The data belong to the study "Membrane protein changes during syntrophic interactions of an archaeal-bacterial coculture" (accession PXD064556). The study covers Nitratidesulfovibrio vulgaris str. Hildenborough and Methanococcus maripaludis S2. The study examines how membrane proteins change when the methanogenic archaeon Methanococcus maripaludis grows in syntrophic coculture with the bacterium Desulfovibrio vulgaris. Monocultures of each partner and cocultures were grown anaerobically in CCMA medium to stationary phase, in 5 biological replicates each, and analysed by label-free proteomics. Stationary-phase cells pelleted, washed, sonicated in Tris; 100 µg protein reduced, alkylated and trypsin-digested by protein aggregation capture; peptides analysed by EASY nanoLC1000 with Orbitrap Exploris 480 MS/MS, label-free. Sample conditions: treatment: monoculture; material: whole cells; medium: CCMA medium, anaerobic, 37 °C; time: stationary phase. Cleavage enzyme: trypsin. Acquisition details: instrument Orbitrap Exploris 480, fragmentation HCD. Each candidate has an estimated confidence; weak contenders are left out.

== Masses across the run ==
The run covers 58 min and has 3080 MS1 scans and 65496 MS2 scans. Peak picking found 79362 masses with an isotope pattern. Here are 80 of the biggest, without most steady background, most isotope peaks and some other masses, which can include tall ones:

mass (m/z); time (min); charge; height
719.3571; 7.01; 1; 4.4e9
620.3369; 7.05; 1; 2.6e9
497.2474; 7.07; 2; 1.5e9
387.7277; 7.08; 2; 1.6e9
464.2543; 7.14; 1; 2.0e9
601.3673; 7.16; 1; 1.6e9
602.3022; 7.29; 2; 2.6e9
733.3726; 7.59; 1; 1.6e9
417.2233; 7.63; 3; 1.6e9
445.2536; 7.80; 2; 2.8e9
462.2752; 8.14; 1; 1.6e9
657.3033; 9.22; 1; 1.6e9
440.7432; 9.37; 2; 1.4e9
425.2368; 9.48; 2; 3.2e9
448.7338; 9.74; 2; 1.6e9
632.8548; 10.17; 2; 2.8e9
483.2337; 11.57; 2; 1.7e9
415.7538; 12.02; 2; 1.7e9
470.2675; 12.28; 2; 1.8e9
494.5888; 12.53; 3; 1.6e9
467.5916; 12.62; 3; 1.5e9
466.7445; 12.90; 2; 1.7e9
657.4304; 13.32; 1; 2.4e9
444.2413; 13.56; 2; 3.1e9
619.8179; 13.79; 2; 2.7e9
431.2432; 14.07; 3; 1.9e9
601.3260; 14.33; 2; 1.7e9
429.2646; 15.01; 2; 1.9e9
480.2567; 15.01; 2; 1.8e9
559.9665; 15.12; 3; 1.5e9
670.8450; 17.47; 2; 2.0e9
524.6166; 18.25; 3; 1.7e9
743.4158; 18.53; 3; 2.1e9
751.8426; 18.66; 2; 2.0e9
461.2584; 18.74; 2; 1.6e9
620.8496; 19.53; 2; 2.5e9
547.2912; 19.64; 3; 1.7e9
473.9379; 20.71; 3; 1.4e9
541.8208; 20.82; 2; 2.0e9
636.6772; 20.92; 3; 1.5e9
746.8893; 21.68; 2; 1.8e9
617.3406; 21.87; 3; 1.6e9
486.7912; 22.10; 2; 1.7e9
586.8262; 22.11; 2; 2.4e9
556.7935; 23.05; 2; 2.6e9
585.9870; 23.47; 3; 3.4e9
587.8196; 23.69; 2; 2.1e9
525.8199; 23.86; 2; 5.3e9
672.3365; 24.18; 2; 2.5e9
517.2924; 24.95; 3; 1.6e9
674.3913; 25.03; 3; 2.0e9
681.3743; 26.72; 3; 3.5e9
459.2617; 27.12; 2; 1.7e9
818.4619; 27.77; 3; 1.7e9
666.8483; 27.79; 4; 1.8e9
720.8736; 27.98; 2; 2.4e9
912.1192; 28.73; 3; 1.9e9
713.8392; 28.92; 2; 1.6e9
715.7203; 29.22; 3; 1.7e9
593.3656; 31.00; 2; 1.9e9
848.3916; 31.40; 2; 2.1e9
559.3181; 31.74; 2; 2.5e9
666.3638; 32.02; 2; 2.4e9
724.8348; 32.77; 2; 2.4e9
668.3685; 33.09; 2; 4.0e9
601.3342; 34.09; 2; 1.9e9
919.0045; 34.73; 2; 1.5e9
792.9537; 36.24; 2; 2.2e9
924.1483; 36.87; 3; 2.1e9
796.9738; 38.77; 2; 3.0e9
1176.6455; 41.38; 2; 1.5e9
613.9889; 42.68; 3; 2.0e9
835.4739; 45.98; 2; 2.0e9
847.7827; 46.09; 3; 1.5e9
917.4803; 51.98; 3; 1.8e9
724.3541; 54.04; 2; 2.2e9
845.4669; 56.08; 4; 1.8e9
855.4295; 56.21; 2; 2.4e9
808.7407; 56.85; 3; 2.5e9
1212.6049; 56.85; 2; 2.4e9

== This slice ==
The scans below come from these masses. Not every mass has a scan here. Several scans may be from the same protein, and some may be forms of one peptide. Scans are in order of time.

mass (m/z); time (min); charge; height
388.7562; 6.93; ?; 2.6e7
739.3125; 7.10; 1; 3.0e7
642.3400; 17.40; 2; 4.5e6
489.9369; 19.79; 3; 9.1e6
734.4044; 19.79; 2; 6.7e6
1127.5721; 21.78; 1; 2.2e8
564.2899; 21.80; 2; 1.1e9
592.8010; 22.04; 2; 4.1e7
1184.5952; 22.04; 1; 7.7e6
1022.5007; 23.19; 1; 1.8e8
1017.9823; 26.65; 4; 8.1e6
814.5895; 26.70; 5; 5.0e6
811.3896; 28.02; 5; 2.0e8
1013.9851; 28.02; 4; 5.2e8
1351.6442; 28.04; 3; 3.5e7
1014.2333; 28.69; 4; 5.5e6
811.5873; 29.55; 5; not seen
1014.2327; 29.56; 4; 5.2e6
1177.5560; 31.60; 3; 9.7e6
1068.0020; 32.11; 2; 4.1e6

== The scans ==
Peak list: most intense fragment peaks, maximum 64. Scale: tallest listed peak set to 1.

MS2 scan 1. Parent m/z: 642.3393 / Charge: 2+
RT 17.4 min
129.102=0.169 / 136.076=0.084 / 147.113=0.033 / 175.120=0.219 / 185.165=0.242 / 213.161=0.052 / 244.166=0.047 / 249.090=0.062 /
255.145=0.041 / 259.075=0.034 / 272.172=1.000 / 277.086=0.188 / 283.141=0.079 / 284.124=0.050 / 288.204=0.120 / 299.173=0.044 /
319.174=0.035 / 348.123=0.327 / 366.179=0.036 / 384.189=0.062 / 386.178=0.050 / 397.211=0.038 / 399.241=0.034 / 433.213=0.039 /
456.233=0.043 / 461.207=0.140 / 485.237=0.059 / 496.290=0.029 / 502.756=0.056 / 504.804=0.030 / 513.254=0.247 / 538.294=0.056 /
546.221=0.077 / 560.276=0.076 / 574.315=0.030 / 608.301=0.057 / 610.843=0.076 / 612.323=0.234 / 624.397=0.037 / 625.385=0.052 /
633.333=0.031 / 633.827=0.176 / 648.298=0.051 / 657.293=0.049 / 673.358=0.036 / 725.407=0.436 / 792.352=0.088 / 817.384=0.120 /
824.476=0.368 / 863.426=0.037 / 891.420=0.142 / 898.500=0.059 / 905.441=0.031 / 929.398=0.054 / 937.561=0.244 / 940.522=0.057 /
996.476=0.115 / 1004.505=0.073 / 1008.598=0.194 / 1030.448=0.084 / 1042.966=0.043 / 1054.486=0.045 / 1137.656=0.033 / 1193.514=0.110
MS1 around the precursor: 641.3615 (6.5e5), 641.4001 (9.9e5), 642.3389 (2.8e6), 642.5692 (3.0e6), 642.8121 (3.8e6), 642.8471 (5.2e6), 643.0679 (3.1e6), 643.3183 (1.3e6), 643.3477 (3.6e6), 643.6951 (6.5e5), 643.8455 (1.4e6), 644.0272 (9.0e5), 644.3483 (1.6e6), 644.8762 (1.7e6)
Top candidate: RNDEAAPLELR
Est. probability: 35%
From: Methyl-coenzyme M reductase subunit alpha (mcrA, Q6LWZ5), if the peptide is right
Fragment assignments:
- 175.120: y1
- 288.204: y2
- 386.178: b3
- 399.241: y3-H2O
- 633.333: prec-H2O²⁺
- 633.827: prec-NH3²⁺
- 657.293: b6
- 898.500: y8
- 996.476: b9

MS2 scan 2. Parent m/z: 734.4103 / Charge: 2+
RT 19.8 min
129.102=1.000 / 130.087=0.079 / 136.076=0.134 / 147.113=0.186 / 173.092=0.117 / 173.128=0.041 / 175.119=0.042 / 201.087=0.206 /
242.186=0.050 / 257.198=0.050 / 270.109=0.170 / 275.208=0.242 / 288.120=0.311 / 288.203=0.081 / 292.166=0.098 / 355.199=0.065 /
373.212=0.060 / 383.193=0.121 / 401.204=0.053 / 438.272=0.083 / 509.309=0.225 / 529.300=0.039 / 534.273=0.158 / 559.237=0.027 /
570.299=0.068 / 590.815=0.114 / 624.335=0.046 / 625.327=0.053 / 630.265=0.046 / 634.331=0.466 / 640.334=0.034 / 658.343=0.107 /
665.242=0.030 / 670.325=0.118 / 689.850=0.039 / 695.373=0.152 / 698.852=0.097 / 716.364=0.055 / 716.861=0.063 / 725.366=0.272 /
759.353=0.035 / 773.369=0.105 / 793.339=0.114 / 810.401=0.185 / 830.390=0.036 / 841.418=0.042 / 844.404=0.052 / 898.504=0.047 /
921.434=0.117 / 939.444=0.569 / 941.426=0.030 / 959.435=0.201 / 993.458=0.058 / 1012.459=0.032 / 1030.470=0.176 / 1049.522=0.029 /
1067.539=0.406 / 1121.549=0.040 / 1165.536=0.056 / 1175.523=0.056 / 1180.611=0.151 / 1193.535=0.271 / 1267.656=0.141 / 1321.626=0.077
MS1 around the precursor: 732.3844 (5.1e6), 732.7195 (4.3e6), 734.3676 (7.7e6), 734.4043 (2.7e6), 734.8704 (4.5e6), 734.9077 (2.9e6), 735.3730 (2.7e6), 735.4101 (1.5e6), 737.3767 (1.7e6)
Top candidate: AIRNDEAAPLELR
Est. probability: 45%
From: Methyl-coenzyme M reductase subunit alpha (mcrA, Q6LWZ5), if the peptide is right
Fragment assignments:
- 175.119: y1
- 288.203: y2
- 570.299: b5
- 841.418: b8
- 898.504: y8
- 921.434: b9-NH3

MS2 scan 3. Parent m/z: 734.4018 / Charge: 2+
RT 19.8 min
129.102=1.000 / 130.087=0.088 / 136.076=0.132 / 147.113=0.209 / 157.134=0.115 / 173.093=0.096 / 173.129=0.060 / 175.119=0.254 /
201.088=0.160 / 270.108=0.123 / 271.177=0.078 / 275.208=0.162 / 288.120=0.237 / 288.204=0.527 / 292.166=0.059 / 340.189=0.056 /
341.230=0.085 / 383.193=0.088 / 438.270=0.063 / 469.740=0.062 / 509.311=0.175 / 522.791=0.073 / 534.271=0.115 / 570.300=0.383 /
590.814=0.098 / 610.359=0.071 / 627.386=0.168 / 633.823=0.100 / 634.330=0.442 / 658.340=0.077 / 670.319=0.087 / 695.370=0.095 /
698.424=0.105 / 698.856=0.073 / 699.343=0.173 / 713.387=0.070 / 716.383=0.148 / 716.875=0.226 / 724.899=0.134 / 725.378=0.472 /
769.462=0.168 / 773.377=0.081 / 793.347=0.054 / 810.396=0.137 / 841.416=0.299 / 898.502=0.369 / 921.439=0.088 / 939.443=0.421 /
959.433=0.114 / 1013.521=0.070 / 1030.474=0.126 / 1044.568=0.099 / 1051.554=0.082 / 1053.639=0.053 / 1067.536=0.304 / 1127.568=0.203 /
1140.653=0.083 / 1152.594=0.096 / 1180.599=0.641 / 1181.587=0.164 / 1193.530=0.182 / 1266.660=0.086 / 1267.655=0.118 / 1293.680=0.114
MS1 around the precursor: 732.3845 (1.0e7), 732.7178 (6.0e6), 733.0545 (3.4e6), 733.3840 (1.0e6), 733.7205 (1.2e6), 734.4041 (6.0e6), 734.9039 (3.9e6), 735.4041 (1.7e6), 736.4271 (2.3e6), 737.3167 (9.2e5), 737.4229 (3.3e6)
Top candidate: AIRNDEAAPLELR
Est. probability: 99%
From: Methyl-coenzyme M reductase subunit alpha (mcrA, Q6LWZ5)
Fragment assignments:
- 157.134: a2
- 175.119: y1
- 271.177: y2-NH3
- 288.204: y2
- 340.189: int(PLE)
- 341.230: b3
- 469.740: b9²⁺
- 570.300: b5
- 610.359: y5-NH3
- 627.386: y5
- 633.823: y11-NH3²⁺
- 698.424: y6
- 699.343: b6
- 769.462: y7
- 841.416: b8
- 898.502: y8
- 921.439: b9-NH3
- 1013.521: y9
- 1051.554: b10
- 1127.568: y10
- 1180.599: b11
- 1266.660: y11-NH3
- 1267.655: y11-NH3 13C
- 1293.680: b12

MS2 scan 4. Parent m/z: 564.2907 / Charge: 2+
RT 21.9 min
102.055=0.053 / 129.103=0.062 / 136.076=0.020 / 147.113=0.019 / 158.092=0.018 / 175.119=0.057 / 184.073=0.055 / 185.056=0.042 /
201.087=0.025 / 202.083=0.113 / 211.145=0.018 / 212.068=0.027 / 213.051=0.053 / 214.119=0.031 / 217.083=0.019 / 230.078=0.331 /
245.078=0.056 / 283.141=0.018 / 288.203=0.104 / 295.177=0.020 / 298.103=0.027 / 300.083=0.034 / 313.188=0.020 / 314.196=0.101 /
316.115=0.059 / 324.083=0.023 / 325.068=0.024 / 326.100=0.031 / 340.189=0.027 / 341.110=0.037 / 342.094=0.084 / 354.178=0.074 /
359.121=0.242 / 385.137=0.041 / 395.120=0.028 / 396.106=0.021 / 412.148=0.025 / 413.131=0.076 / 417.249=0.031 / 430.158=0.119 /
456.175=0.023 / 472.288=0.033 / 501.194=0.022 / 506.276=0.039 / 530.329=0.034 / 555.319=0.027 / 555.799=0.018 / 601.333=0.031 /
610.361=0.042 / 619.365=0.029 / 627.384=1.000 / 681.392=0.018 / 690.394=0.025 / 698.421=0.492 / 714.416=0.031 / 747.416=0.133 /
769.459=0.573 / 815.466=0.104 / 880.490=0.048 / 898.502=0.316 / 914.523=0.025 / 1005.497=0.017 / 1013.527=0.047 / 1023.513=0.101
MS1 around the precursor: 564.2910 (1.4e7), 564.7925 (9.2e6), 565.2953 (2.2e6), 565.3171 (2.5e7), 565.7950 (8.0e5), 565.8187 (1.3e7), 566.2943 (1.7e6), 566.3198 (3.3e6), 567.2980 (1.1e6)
Compared with scan 3, this peptide measures about 340.22 Da lighter. Recurring here: scan 3's y1, y2, y5, y6, y7, y8 and y9. Shifted by that mass: scan 3's b5 to 230.078 (b2 here), b6 to 359.121 (b3 here), b8 to 501.194 (b5 here).
Top candidate: NDEAAPLELR
Est. probability: 99%
From: Methyl-coenzyme M reductase subunit alpha (mcrA, Q6LWZ5)
Fragment assignments:
- 102.055: immonium E
- 158.092: y1-NH3
- 175.119: y1
- 201.087: int(EA)
- 202.083: a2
- 211.145: int(PL)
- 212.068: b2-H2O
- 213.051: b2-NH3
- 217.083: int(DE-CO)
- 230.078: b2
- 245.078: int(DE)
- 288.203: y2
- 298.103: int(DEA-H2O)
- 314.196: y5²⁺
- 316.115: int(DEA)
- 340.189: int(PLE)
- 341.110: b3-H2O
- 342.094: b3-NH3
- 359.121: b3
- 412.148: b4-H2O
- 413.131: b4-NH3
- 417.249: y3
- 430.158: b4
- 501.194: b5
- 530.329: y4
- 610.361: y5-NH3
- 627.384: y5
- 681.392: y6-NH3
- 698.421: y6
- 769.459: y7
- 880.490: y8-H2O
- 898.502: y8
- 1013.527: y9

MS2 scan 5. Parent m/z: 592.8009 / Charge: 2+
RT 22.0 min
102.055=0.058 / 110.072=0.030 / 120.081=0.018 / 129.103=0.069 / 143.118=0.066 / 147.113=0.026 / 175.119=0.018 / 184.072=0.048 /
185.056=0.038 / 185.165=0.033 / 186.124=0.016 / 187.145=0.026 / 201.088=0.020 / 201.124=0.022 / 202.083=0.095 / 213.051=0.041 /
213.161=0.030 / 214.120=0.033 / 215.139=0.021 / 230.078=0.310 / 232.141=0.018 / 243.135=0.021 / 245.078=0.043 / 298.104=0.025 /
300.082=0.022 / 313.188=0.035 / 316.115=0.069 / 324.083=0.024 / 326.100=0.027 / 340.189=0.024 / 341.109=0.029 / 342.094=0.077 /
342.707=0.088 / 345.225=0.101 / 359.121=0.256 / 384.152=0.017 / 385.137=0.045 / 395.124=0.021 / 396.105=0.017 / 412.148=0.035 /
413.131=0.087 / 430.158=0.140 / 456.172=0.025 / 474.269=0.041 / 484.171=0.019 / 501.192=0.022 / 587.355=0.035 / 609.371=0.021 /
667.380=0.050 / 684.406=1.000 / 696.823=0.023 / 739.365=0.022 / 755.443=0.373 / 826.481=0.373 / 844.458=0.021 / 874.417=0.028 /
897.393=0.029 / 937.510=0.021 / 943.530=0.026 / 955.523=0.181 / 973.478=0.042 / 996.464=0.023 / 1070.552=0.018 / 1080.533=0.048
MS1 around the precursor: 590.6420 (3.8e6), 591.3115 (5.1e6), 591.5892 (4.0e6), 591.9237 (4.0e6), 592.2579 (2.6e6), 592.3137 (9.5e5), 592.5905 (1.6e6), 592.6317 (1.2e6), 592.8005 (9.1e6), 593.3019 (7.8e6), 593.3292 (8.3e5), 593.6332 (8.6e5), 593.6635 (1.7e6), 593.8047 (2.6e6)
Relative to scan 4, the neutral mass is about 57.02 Da heavier. Shared peaks include scan 4's b2, b3, b4 and b5. Shifted by that mass: scan 4's y1 to 232.141 (y2 here), y2 to 345.225 (y3 here), y3 to 474.269 (y4 here), y4 to 587.355 (y5 here), y5 to 684.406 (y6 here).
Top candidate: NDEAAPLELRG
Est. probability: 99%
From: Methyl-coenzyme M reductase subunit alpha (mcrA, Q6LWZ5)
Fragment assignments:
- 102.055: immonium E
- 201.088: int(EA)
- 202.083: a2
- 213.051: b2-NH3
- 215.139: int(LE-CO)
- 230.078: b2
- 232.141: y2
- 243.135: int(LE)
- 245.078: int(DE)
- 298.104: int(DEA-H2O)
- 316.115: int(DEA)
- 340.189: int(PLE)
- 341.109: b3-H2O
- 342.094: b3-NH3
- 342.707: y6²⁺
- 345.225: y3
- 359.121: b3
- 412.148: b4-H2O
- 413.131: b4-NH3
- 430.158: b4
- 474.269: y4
- 484.171: b5-NH3
- 501.192: b5
- 587.355: y5
- 609.371: int(PLELR)
- 667.380: y6-NH3
- 684.406: y6
- 755.443: y7
- 826.481: y8
- 937.510: y9-H2O
- 955.523: y9
- 1070.552: y10

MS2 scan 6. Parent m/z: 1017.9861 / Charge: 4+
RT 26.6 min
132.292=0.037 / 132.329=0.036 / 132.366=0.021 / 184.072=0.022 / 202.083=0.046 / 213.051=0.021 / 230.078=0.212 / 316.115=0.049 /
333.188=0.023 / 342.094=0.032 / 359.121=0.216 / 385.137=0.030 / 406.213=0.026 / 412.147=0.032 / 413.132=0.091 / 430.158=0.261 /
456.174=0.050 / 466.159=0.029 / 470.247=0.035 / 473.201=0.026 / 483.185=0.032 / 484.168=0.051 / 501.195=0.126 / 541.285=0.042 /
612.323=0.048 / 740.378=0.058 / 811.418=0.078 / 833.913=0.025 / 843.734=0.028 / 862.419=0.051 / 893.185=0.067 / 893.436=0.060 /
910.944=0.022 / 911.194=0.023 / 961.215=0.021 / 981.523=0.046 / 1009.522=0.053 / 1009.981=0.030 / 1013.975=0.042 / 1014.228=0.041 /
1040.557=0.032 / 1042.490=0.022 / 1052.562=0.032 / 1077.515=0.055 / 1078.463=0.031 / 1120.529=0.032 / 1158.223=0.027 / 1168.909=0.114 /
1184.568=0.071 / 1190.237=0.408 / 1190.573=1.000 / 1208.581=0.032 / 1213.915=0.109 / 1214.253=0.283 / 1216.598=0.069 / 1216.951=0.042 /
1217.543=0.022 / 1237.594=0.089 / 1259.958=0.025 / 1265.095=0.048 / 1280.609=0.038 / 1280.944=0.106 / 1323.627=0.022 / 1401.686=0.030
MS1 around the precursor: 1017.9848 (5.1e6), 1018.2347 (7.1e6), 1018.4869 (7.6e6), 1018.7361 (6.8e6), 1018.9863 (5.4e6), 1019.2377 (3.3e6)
Compared with scan 5, the neutral mass is about 2884.33 Da heavier. Shared peaks include that scan's b2, b3, b4 and b5.
Top candidate: NDEAAPLELRGPNYPNYAM(+15.99)NVGHQGEYAGIAQAAHSAR
Est. probability: 90%
From: Methyl-coenzyme M reductase subunit alpha (mcrA, Q6LWZ5)
Fragment assignments:
- 202.083: a2
- 213.051: b2-NH3
- 230.078: b2
- 316.115: int(DEA)
- 333.188: y3
- 342.094: b3-NH3
- 359.121: b3
- 406.213: y8²⁺
- 412.147: b4-H2O
- 413.132: b4-NH3
- 430.158: b4
- 470.247: y4
- 473.201: a5
- 483.185: b5-H2O
- 484.168: b5-NH3
- 501.195: b5
- 541.285: y5
- 612.323: y6
- 740.378: y7
- 811.418: y8
- 833.913: y16²⁺
- 843.734: y24³⁺
- 862.419: y17²⁺
- 981.523: y10
- 1042.490: y20²⁺
- 1052.562: y11
- 1190.237: y33³⁺
- 1190.573: y33³⁺ 13C
- 1213.915: y34³⁺
- 1214.253: y34³⁺ 13C
- 1237.594: y35³⁺
- 1265.095: y24²⁺
- 1280.609: y36³⁺
- 1280.944: y36³⁺ 13C
- 1401.686: y14

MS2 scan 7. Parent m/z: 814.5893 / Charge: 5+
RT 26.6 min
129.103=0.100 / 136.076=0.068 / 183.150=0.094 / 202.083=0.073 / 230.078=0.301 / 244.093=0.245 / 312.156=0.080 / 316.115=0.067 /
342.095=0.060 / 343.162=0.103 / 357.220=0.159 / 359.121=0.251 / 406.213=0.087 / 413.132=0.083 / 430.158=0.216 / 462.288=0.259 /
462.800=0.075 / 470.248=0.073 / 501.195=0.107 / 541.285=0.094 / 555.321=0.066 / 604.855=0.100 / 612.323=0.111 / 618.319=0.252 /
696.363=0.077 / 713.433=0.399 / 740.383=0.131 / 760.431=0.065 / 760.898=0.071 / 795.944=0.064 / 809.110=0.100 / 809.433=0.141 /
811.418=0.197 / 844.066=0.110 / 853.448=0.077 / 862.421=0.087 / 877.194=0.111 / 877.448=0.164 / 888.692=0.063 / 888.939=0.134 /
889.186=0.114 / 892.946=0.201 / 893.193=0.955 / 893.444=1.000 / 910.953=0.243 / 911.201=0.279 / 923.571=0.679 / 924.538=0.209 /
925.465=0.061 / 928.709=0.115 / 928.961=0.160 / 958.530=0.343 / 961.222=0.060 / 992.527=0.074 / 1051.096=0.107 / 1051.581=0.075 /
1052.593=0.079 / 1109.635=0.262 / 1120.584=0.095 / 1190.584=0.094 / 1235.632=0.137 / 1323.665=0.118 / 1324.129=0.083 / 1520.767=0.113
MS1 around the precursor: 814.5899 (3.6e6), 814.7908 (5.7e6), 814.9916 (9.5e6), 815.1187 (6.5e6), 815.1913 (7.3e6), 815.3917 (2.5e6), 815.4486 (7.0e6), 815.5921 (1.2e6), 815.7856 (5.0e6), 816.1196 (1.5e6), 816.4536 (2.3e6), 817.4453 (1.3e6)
The same neutral mass as scan 6, at another charge and at about the same time. Shared peaks include that scan's b5, y4, y5, y6, y7, y8, y8²⁺ and y17²⁺.
Top candidate: NDEAAPLELRGPNYPNYAM(+15.99)NVGHQGEYAGIAQAAHSAR
Est. probability: 90%
From: Methyl-coenzyme M reductase subunit alpha (mcrA, Q6LWZ5)
Fragment assignments:
- 136.076: immonium Y
- 202.083: a2
- 230.078: b2
- 342.095: b3-NH3
- 359.121: b3
- 406.213: y8²⁺
- 413.132: b4-NH3
- 430.158: b4
- 470.248: y4
- 501.195: b5
- 541.285: y5
- 612.323: y6
- 740.383: y7
- 811.418: y8
- 862.421: y17²⁺

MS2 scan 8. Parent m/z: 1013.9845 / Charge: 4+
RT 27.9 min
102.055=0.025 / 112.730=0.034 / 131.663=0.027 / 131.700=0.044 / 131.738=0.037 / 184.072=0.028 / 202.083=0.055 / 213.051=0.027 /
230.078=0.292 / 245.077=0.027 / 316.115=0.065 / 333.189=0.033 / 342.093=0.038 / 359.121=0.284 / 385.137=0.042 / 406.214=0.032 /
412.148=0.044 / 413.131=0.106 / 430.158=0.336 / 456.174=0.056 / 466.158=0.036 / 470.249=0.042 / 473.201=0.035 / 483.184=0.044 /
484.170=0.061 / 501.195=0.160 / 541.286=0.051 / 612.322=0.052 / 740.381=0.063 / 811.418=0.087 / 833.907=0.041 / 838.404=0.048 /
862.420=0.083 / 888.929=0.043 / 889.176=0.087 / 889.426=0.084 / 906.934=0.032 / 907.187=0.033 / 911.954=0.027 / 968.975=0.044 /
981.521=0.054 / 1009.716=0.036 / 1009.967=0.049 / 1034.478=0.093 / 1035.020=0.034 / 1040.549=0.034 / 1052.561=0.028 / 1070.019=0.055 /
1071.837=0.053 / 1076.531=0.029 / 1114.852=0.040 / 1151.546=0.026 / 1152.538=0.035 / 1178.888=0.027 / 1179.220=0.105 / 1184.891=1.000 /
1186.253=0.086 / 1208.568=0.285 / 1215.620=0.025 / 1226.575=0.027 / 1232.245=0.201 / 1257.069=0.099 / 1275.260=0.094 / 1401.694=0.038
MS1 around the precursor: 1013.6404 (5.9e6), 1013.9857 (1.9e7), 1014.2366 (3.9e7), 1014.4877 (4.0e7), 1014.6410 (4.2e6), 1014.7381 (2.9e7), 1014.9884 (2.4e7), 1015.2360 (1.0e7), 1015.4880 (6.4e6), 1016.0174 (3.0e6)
Against scan 7, this peptide measures about 16.00 Da lighter. Shared peaks include scan 7's b5, y4, y5, y6, y7, y8, y8²⁺ and y17²⁺.
Top candidate: NDEAAPLELRGPNYPNYAMNVGHQGEYAGIAQAAHSAR
Est. probability: 99%
From: Methyl-coenzyme M reductase subunit alpha (mcrA, Q6LWZ5)
Fragment assignments:
- 102.055: immonium E
- 202.083: a2
- 213.051: b2-NH3
- 230.078: b2
- 245.077: int(DE)
- 316.115: int(DEA)
- 333.189: y3
- 342.093: b3-NH3
- 359.121: b3
- 406.214: y8²⁺
- 412.148: b4-H2O
- 413.131: b4-NH3
- 430.158: b4
- 470.249: y4
- 473.201: a5
- 483.184: b5-H2O
- 484.170: b5-NH3
- 501.195: b5
- 541.286: y5
- 612.322: y6
- 740.381: y7
- 811.418: y8
- 833.907: y16²⁺
- 838.404: y24³⁺
- 862.420: y17²⁺
- 911.954: y18²⁺
- 968.975: y19²⁺
- 981.521: y10
- 1052.561: y11
- 1070.019: y21²⁺
- 1151.546: y22²⁺
- 1208.568: y23²⁺
- 1215.620: y12
- 1401.694: y14

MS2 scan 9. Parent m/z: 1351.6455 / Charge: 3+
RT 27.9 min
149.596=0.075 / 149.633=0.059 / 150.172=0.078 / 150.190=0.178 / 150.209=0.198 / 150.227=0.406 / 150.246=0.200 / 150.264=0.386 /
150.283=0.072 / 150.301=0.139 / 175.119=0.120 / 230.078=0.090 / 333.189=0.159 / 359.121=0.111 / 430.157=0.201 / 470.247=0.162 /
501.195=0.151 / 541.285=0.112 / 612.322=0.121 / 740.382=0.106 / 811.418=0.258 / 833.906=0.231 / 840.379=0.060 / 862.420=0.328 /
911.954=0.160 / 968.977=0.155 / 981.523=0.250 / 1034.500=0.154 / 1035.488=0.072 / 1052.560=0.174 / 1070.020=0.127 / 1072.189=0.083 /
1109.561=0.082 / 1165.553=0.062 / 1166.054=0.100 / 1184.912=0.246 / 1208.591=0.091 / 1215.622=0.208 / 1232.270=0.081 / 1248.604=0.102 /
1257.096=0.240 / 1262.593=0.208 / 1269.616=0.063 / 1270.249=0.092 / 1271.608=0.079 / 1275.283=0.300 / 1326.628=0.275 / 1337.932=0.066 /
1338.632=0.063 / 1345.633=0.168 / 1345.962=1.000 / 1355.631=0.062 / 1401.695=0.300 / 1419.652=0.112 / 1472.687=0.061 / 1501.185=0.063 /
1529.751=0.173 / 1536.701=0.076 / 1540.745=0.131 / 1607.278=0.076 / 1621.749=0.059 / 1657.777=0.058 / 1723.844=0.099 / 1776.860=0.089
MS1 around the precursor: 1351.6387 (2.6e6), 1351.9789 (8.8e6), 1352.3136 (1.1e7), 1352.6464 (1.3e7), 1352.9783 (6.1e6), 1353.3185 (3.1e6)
The same neutral mass as scan 8, at another charge and at about the same time. The peaks in common include scan 8's y11, y12, y14, y16²⁺, y17²⁺, y18²⁺, y19²⁺ and y21²⁺.
Top candidate: NDEAAPLELRGPNYPNYAMNVGHQGEYAGIAQAAHSAR
Est. probability: 99%
From: Methyl-coenzyme M reductase subunit alpha (mcrA, Q6LWZ5)
Fragment assignments:
- 175.119: y1
- 230.078: b2
- 333.189: y3
- 359.121: b3
- 430.157: b4
- 470.247: y4
- 501.195: b5
- 541.285: y5
- 612.322: y6
- 740.382: y7
- 811.418: y8
- 833.906: y16²⁺
- 840.379: b8
- 862.420: y17²⁺
- 911.954: y18²⁺
- 968.977: y19²⁺
- 981.523: y10
- 1034.500: y20²⁺
- 1052.560: y11
- 1070.020: y21²⁺
- 1109.561: b10
- 1165.553: b21²⁺
- 1166.054: b21²⁺ 13C
- 1215.622: y12
- 1232.270: y35³⁺
- 1257.096: y24²⁺
- 1262.593: b23²⁺
- 1275.283: y36³⁺
- 1326.628: b24²⁺
- 1338.632: y25²⁺
- 1345.633: prec-H2O³⁺
- 1345.962: prec-NH3³⁺
- 1401.695: y14
- 1419.652: b26²⁺
- 1472.687: y28²⁺
- 1501.185: b27²⁺
- 1529.751: y15
- 1536.701: b28²⁺
- 1540.745: b14
- 1607.278: y30²⁺
- 1621.749: b30²⁺
- 1723.844: y17
- 1776.860: y33²⁺

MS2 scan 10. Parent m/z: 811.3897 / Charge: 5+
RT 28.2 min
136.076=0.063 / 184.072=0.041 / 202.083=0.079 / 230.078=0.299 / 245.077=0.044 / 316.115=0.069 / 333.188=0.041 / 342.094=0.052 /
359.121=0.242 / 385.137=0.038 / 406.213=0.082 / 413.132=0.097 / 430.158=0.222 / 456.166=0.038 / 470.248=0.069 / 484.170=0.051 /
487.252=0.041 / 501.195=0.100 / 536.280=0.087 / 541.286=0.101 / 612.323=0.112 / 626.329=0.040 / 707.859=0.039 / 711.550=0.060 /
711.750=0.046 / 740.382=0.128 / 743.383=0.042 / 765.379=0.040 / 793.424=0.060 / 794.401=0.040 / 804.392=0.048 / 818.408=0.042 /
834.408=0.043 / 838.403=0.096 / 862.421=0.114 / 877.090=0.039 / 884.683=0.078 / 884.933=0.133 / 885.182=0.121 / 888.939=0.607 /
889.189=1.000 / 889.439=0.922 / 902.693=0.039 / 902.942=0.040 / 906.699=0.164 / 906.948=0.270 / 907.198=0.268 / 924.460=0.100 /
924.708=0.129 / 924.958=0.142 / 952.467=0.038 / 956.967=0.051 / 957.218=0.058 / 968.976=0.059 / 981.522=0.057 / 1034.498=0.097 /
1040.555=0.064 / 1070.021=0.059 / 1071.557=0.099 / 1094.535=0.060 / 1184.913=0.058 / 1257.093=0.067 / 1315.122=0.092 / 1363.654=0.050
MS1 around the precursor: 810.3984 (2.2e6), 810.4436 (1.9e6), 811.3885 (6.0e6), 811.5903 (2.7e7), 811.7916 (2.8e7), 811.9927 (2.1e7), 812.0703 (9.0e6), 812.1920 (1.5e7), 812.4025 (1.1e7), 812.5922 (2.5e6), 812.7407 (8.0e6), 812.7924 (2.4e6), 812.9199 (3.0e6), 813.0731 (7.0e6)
Same neutral mass as scan 9, in a different charge state and at about the same time. Recurring here: scan 9's y6, y7, y10, y17²⁺, y19²⁺, y20²⁺, y21²⁺ and y24²⁺.
Top candidate: NDEAAPLELRGPNYPNYAMNVGHQGEYAGIAQAAHSAR
Est. probability: 90%
From: Methyl-coenzyme M reductase subunit alpha (mcrA, Q6LWZ5)
Fragment assignments:
- 136.076: immonium Y
- 202.083: a2
- 230.078: b2
- 316.115: int(DEA)
- 333.188: y3
- 342.094: b3-NH3
- 359.121: b3
- 406.213: y8²⁺
- 413.132: b4-NH3
- 430.158: b4
- 470.248: y4
- 484.170: b5-NH3
- 501.195: b5
- 541.286: y5
- 612.323: y6
- 740.382: y7
- 765.379: y15²⁺
- 838.403: y24³⁺
- 862.421: y17²⁺
- 902.942: y18-H2O²⁺
- 968.976: y19²⁺
- 981.522: y10
- 1034.498: y20²⁺
- 1070.021: y21²⁺
- 1184.913: y33³⁺
- 1257.093: y24²⁺
Another precursor seems to contribute: VFDTTLRDGEQTPGVSLMPDQK (3+, m/z 812.07): y4 487.252, y7 818.408, y10 1071.557, b12 1363.654

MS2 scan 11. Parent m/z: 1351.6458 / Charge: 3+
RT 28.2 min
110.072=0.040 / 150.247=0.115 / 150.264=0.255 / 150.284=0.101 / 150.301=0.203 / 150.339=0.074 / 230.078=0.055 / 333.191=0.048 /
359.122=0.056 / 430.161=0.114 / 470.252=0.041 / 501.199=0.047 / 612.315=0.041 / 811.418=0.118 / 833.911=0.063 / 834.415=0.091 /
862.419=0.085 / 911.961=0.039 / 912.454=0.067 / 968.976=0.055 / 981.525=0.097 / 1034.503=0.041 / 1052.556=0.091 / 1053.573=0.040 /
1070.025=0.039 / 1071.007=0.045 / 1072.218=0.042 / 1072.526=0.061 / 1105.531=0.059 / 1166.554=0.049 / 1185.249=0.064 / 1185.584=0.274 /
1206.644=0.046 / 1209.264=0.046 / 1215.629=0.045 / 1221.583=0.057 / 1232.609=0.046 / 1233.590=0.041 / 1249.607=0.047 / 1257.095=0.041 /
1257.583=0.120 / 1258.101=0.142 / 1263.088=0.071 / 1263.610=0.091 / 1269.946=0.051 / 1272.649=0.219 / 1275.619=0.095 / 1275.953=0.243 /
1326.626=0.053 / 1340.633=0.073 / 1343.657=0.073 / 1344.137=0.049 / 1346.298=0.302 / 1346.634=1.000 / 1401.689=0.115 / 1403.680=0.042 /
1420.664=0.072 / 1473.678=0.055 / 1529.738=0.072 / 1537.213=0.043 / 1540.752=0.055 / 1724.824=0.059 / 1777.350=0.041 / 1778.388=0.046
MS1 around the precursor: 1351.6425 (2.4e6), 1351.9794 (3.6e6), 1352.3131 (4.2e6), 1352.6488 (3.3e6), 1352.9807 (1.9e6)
Same precursor as scan 9 and at about the same time. Recurring here: scan 9's y15, y16²⁺, y17²⁺, y18²⁺, y19²⁺, y20²⁺, y21²⁺ and y24²⁺.
Top candidate: NDEAAPLELRGPNYPNYAMNVGHQGEYAGIAQAAHSAR
Est. probability: 98%
From: Methyl-coenzyme M reductase subunit alpha (mcrA, Q6LWZ5)
Fragment assignments:
- 110.072: immonium H
- 230.078: b2
- 333.191: y3
- 359.122: b3
- 430.161: b4
- 470.252: y4
- 501.199: b5
- 612.315: y6
- 811.418: y8
- 833.911: y16²⁺
- 834.415: y16²⁺ 13C
- 862.419: y17²⁺
- 911.961: y18²⁺
- 968.976: y19²⁺
- 981.525: y10
- 1034.503: y20²⁺
- 1052.556: y11
- 1070.025: y21²⁺
- 1215.629: y12
- 1257.095: y24²⁺
- 1326.626: b24²⁺
- 1346.634: b25-NH3²⁺
- 1401.689: y14
- 1529.738: y15
- 1540.752: b14

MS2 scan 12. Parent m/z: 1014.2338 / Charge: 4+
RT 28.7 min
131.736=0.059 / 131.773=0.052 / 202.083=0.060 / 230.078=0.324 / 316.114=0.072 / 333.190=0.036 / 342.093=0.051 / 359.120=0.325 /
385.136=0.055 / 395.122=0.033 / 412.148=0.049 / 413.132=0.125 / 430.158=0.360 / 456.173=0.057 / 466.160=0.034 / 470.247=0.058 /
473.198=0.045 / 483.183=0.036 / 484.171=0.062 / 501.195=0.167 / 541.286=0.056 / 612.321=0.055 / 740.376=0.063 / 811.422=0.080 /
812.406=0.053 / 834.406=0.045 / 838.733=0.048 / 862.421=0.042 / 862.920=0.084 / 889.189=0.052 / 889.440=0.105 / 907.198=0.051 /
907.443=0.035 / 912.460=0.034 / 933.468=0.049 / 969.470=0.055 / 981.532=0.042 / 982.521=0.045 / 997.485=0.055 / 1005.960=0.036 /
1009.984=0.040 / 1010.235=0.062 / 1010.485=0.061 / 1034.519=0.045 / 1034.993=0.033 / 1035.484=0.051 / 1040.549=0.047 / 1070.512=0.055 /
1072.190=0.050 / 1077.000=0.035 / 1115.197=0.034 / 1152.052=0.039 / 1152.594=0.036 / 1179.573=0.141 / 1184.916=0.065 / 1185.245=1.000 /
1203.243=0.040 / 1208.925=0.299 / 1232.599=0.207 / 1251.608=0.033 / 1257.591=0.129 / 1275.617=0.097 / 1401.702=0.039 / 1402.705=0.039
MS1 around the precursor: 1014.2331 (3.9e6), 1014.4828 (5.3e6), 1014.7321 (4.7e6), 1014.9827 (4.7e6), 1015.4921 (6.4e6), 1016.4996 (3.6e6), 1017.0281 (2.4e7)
Relative to scan 11, the neutral mass is about 0.99 Da heavier. The peaks in common include scan 11's b4, b5, y3, y4, y6, y8, y10 and y14. Moved by the same mass, divided by the ion's charge: that scan's y16²⁺ to 834.406, y17²⁺ to 862.920, y18²⁺ to 912.460, y19²⁺ to 969.470, y20²⁺ to 1034.993.
Top candidate: NDEAAPLELRGPNYPNYAMNVGHQ(+0.98)GEYAGIAQAAHSAR
Est. probability: 65%
Alternatives: NDEAAPLELRGPNYPNYAMN(+0.98)VGHQGEYAGIAQAAHSAR - 25%
These differ only in where the modification sits.
From: Methyl-coenzyme M reductase subunit alpha (mcrA, Q6LWZ5)
Fragment assignments (best match):
- 202.083: a2
- 230.078: b2
- 316.114: int(DEA)
- 333.190: y3
- 342.093: b3-NH3
- 359.120: b3
- 412.148: b4-H2O
- 413.132: b4-NH3
- 430.158: b4
- 470.247: y4
- 473.198: a5
- 483.183: b5-H2O
- 484.171: b5-NH3
- 501.195: b5
- 541.286: y5
- 612.321: y6
- 740.376: y7
- 811.422: y8
- 834.406: y16²⁺
- 838.733: y24³⁺
- 862.920: y17²⁺
- 912.460: y18²⁺
- 969.470: y19²⁺
- 981.532: y10
- 1009.984: prec-NH3⁴⁺
- 1010.235: prec-NH3⁴⁺ 13C
- 1010.485: prec-NH3⁴⁺ 13C2
- 1034.993: y20²⁺
- 1070.512: y21²⁺
- 1072.190: y30³⁺
- 1115.197: y31³⁺
- 1152.052: y22²⁺
- 1185.245: y33³⁺
- 1208.925: y34³⁺
- 1232.599: y35³⁺
- 1257.591: y24²⁺
- 1275.617: y36³⁺
- 1401.702: y14
- 1402.705: y14 13C

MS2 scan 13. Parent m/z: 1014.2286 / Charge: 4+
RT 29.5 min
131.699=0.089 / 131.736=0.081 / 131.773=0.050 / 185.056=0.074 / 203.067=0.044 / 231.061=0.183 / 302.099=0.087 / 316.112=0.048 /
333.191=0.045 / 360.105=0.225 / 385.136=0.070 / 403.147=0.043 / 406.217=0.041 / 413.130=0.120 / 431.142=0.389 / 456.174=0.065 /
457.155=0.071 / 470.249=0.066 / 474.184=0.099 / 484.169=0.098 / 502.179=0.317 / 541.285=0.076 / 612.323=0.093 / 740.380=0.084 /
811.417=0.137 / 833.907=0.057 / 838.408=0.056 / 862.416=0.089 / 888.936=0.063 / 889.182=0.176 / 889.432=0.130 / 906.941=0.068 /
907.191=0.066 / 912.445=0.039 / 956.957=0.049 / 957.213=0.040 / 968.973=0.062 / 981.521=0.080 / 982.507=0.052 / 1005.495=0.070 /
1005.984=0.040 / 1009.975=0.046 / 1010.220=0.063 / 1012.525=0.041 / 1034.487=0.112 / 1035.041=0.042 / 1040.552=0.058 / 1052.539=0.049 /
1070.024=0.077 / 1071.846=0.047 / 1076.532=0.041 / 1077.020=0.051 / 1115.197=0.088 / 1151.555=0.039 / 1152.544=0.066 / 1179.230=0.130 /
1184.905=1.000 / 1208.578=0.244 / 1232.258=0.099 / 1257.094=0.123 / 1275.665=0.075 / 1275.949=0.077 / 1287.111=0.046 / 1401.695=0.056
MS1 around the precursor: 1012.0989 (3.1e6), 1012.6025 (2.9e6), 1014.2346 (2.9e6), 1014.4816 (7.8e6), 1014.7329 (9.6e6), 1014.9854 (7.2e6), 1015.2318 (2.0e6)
Compared with scan 11, this peptide measures about 0.97 Da heavier. Recurring here: scan 11's y10, y14, y16²⁺, y17²⁺, y19²⁺, y20²⁺, y21²⁺ and y24²⁺. Shifted by that mass: that scan's b5 to 502.179.
Top candidate: N(+0.98)DEAAPLELRGPNYPNYAMNVGHQGEYAGIAQAAHSAR
Est. probability: 98%
From: Methyl-coenzyme M reductase subunit alpha (mcrA, Q6LWZ5)
Fragment assignments:
- 203.067: a2
- 231.061: b2
- 316.112: int(DEA)
- 333.191: y3
- 360.105: b3
- 403.147: a4
- 406.217: y8²⁺
- 413.130: b4-H2O
- 431.142: b4
- 470.249: y4
- 474.184: a5
- 484.169: b5-H2O
- 502.179: b5
- 541.285: y5
- 612.323: y6
- 740.380: y7
- 811.417: y8
- 833.907: y16²⁺
- 838.408: y24³⁺
- 862.416: y17²⁺
- 968.973: y19²⁺
- 981.521: y10
- 1009.975: prec-NH3⁴⁺
- 1010.220: prec-NH3⁴⁺ 13C
- 1034.487: y20²⁺
- 1070.024: y21²⁺
- 1071.846: y30³⁺
- 1151.555: y22²⁺
- 1152.544: y32³⁺
- 1184.905: y33³⁺
- 1208.578: y23²⁺
- 1232.258: y35³⁺
- 1257.094: y24²⁺
- 1401.695: y14

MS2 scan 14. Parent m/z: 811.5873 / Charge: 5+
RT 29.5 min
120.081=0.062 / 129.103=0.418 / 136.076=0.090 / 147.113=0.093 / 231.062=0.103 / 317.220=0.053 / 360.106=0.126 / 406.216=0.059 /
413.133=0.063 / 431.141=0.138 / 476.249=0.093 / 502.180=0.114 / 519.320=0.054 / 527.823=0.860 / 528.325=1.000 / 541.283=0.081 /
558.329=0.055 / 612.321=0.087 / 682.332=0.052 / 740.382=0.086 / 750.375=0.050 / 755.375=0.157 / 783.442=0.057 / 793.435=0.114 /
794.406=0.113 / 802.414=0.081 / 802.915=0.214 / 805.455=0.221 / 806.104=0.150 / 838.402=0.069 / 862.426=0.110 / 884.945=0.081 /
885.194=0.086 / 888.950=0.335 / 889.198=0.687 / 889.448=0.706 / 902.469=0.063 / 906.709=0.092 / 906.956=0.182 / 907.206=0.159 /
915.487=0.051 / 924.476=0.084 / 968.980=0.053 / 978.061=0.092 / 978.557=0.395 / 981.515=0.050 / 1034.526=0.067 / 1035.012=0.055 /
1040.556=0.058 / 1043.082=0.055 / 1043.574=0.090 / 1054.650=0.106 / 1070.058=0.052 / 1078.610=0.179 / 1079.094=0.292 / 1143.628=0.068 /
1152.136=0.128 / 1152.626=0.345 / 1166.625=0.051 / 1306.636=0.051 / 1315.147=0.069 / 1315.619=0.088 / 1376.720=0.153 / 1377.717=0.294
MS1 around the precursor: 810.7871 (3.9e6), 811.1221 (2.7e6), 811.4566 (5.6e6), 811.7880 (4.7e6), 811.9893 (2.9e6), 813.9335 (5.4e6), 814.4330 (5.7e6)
Same neutral mass as scan 13, in a different charge state and at about the same time. Shared peaks include scan 13's y5, y6, y7, y8²⁺, y10, y17²⁺, y19²⁺ and y24³⁺.
Top candidate: N(+0.98)DEAAPLELRGPNYPNYAMNVGHQGEYAGIAQAAHSAR
Est. probability: 90%
From: Methyl-coenzyme M reductase subunit alpha (mcrA, Q6LWZ5)
Fragment assignments:
- 136.076: immonium Y
- 231.062: b2
- 360.106: b3
- 406.216: y8²⁺
- 413.133: b4-H2O
- 431.141: b4
- 502.180: b5
- 541.283: y5
- 612.321: y6
- 740.382: y7
- 838.402: y24³⁺
- 862.426: y17²⁺
- 968.980: y19²⁺
- 981.515: y10

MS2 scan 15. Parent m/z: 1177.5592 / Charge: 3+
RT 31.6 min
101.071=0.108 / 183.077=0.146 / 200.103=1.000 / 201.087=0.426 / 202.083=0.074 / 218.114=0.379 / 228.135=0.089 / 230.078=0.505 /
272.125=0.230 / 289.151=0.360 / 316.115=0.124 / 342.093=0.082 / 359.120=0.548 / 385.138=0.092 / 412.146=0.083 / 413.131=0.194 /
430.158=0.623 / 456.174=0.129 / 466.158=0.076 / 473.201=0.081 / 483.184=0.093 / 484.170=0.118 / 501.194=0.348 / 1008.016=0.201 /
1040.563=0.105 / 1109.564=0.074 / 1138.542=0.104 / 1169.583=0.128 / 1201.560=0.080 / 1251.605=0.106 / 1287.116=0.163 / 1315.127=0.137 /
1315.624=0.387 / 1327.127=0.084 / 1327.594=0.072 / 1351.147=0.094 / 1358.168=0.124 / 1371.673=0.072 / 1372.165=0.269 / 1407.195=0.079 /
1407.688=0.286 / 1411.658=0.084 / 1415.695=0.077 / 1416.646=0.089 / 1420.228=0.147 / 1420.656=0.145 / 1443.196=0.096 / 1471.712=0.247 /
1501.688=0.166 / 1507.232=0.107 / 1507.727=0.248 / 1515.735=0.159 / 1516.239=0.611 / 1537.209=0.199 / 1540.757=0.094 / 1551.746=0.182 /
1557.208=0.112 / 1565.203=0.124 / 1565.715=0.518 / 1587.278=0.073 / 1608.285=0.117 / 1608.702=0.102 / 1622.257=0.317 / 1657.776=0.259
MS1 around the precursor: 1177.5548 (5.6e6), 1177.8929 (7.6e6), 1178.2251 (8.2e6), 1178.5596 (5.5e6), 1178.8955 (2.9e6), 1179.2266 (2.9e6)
Against scan 8, the neutral mass is about 522.25 Da lighter. The peaks in common include that scan's b2, b3, b4 and b5.
Top candidate: NDEAAPLELRGPNYPNYAMNVGHQGEYAGIAQA
Est. probability: 90%
From: Methyl-coenzyme M reductase subunit alpha (mcrA, Q6LWZ5)
Fragment assignments:
- 101.071: immonium Q
- 200.103: y2-H2O
- 201.087: y2-NH3
- 202.083: a2
- 218.114: y2
- 230.078: b2
- 272.125: y3-NH3
- 289.151: y3
- 316.115: int(DEA)
- 342.093: b3-NH3
- 359.120: b3
- 412.146: b4-H2O
- 413.131: b4-NH3
- 430.158: b4
- 473.201: a5
- 483.184: b5-H2O
- 484.170: b5-NH3
- 501.194: b5
- 1109.564: b10
- 1201.560: y12
- 1507.232: y28-NH3²⁺
- 1507.727: y28-NH3²⁺ 13C
- 1515.735: y28²⁺
- 1565.203: b29²⁺

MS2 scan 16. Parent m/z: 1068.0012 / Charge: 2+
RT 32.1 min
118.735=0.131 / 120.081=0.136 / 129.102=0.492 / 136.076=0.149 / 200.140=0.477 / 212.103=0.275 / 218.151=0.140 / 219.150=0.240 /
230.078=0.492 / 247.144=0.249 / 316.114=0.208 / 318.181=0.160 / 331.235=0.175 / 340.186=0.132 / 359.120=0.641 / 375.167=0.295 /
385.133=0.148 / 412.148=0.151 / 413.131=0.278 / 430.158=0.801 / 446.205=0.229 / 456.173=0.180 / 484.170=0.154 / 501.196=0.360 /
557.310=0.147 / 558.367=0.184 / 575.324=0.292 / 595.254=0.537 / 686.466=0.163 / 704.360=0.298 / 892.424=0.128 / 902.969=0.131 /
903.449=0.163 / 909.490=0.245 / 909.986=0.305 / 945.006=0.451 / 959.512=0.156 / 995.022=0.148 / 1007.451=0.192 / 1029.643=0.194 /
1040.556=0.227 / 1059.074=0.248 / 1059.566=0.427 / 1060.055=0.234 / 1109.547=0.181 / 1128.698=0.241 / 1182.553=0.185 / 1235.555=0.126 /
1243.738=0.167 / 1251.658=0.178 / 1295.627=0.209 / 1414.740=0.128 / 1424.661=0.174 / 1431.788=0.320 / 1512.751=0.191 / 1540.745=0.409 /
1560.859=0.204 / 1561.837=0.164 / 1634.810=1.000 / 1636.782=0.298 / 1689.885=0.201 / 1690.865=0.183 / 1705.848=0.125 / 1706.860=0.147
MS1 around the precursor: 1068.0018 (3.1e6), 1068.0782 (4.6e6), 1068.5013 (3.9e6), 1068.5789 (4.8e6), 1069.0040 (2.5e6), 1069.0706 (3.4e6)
Relative to scan 5, this peptide measures about 950.40 Da heavier. The peaks in common include scan 5's b2, b3, b4 and b5. Shifted by that mass: that scan's y2 to 1182.553 (y10 here), y3 to 1295.627 (y11 here), y4 to 1424.661 (y12 here), y6 to 1634.810 (y14 here), y7 to 1705.848 (y15 here).
Top candidate: NDEAAPLELRGPNYPNYAM
Est. probability: 99%
From: Methyl-coenzyme M reductase subunit alpha (mcrA, Q6LWZ5)
Fragment assignments:
- 136.076: immonium Y
- 230.078: b2
- 316.114: int(DEA)
- 340.186: int(PLE)
- 359.120: b3
- 375.167: int(PNY)
- 412.148: b4-H2O
- 413.131: b4-NH3
- 430.158: b4
- 446.205: int(PNYA)
- 484.170: b5-NH3
- 501.196: b5
- 595.254: y5
- 1109.547: b10
- 1182.553: y10
- 1295.627: y11
- 1424.661: y12
- 1512.751: a14
- 1540.745: b14
- 1634.810: y14
- 1705.848: y15
- 1706.860: y15 13C

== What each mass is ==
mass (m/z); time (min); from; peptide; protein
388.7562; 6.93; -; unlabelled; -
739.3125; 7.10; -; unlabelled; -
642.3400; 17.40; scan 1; RNDEAAPLELR (only a guess); mcrA, if the peptide is right
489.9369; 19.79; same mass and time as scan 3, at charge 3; AIRNDEAAPLELR; mcrA
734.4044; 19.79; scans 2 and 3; AIRNDEAAPLELR; mcrA
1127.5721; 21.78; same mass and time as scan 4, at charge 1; NDEAAPLELR; mcrA
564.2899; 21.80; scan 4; NDEAAPLELR; mcrA
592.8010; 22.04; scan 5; NDEAAPLELRG; mcrA
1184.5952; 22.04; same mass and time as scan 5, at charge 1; NDEAAPLELRG; mcrA
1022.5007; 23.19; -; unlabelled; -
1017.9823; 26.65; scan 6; NDEAAPLELRGPNYPNYAM(+15.99)NVGHQGEYAGIAQAAHSAR; mcrA
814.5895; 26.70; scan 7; NDEAAPLELRGPNYPNYAM(+15.99)NVGHQGEYAGIAQAAHSAR; mcrA
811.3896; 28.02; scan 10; NDEAAPLELRGPNYPNYAMNVGHQGEYAGIAQAAHSAR; mcrA
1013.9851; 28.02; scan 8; NDEAAPLELRGPNYPNYAMNVGHQGEYAGIAQAAHSAR; mcrA
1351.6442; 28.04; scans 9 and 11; NDEAAPLELRGPNYPNYAMNVGHQGEYAGIAQAAHSAR; mcrA
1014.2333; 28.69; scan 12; NDEAAPLELRGPNYPNYAMNVGHQ(+0.98)GEYAGIAQAAHSAR (site uncertain); mcrA
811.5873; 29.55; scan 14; N(+0.98)DEAAPLELRGPNYPNYAMNVGHQGEYAGIAQAAHSAR; mcrA
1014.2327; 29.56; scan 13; N(+0.98)DEAAPLELRGPNYPNYAMNVGHQGEYAGIAQAAHSAR; mcrA
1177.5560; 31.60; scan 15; NDEAAPLELRGPNYPNYAMNVGHQGEYAGIAQA; mcrA
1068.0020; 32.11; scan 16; NDEAAPLELRGPNYPNYAM; mcrA

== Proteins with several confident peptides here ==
- Scans 3, 4, 5, 6, 7, 8, 9, 10, 11, 12, 13, 14, 15 and 16: 6 peptides of Methyl-coenzyme M reductase subunit alpha (mcrA, Q6LWZ5). These scans cover residues 462-502 of its 553 residues. Scans 1 and 2 may belong here too.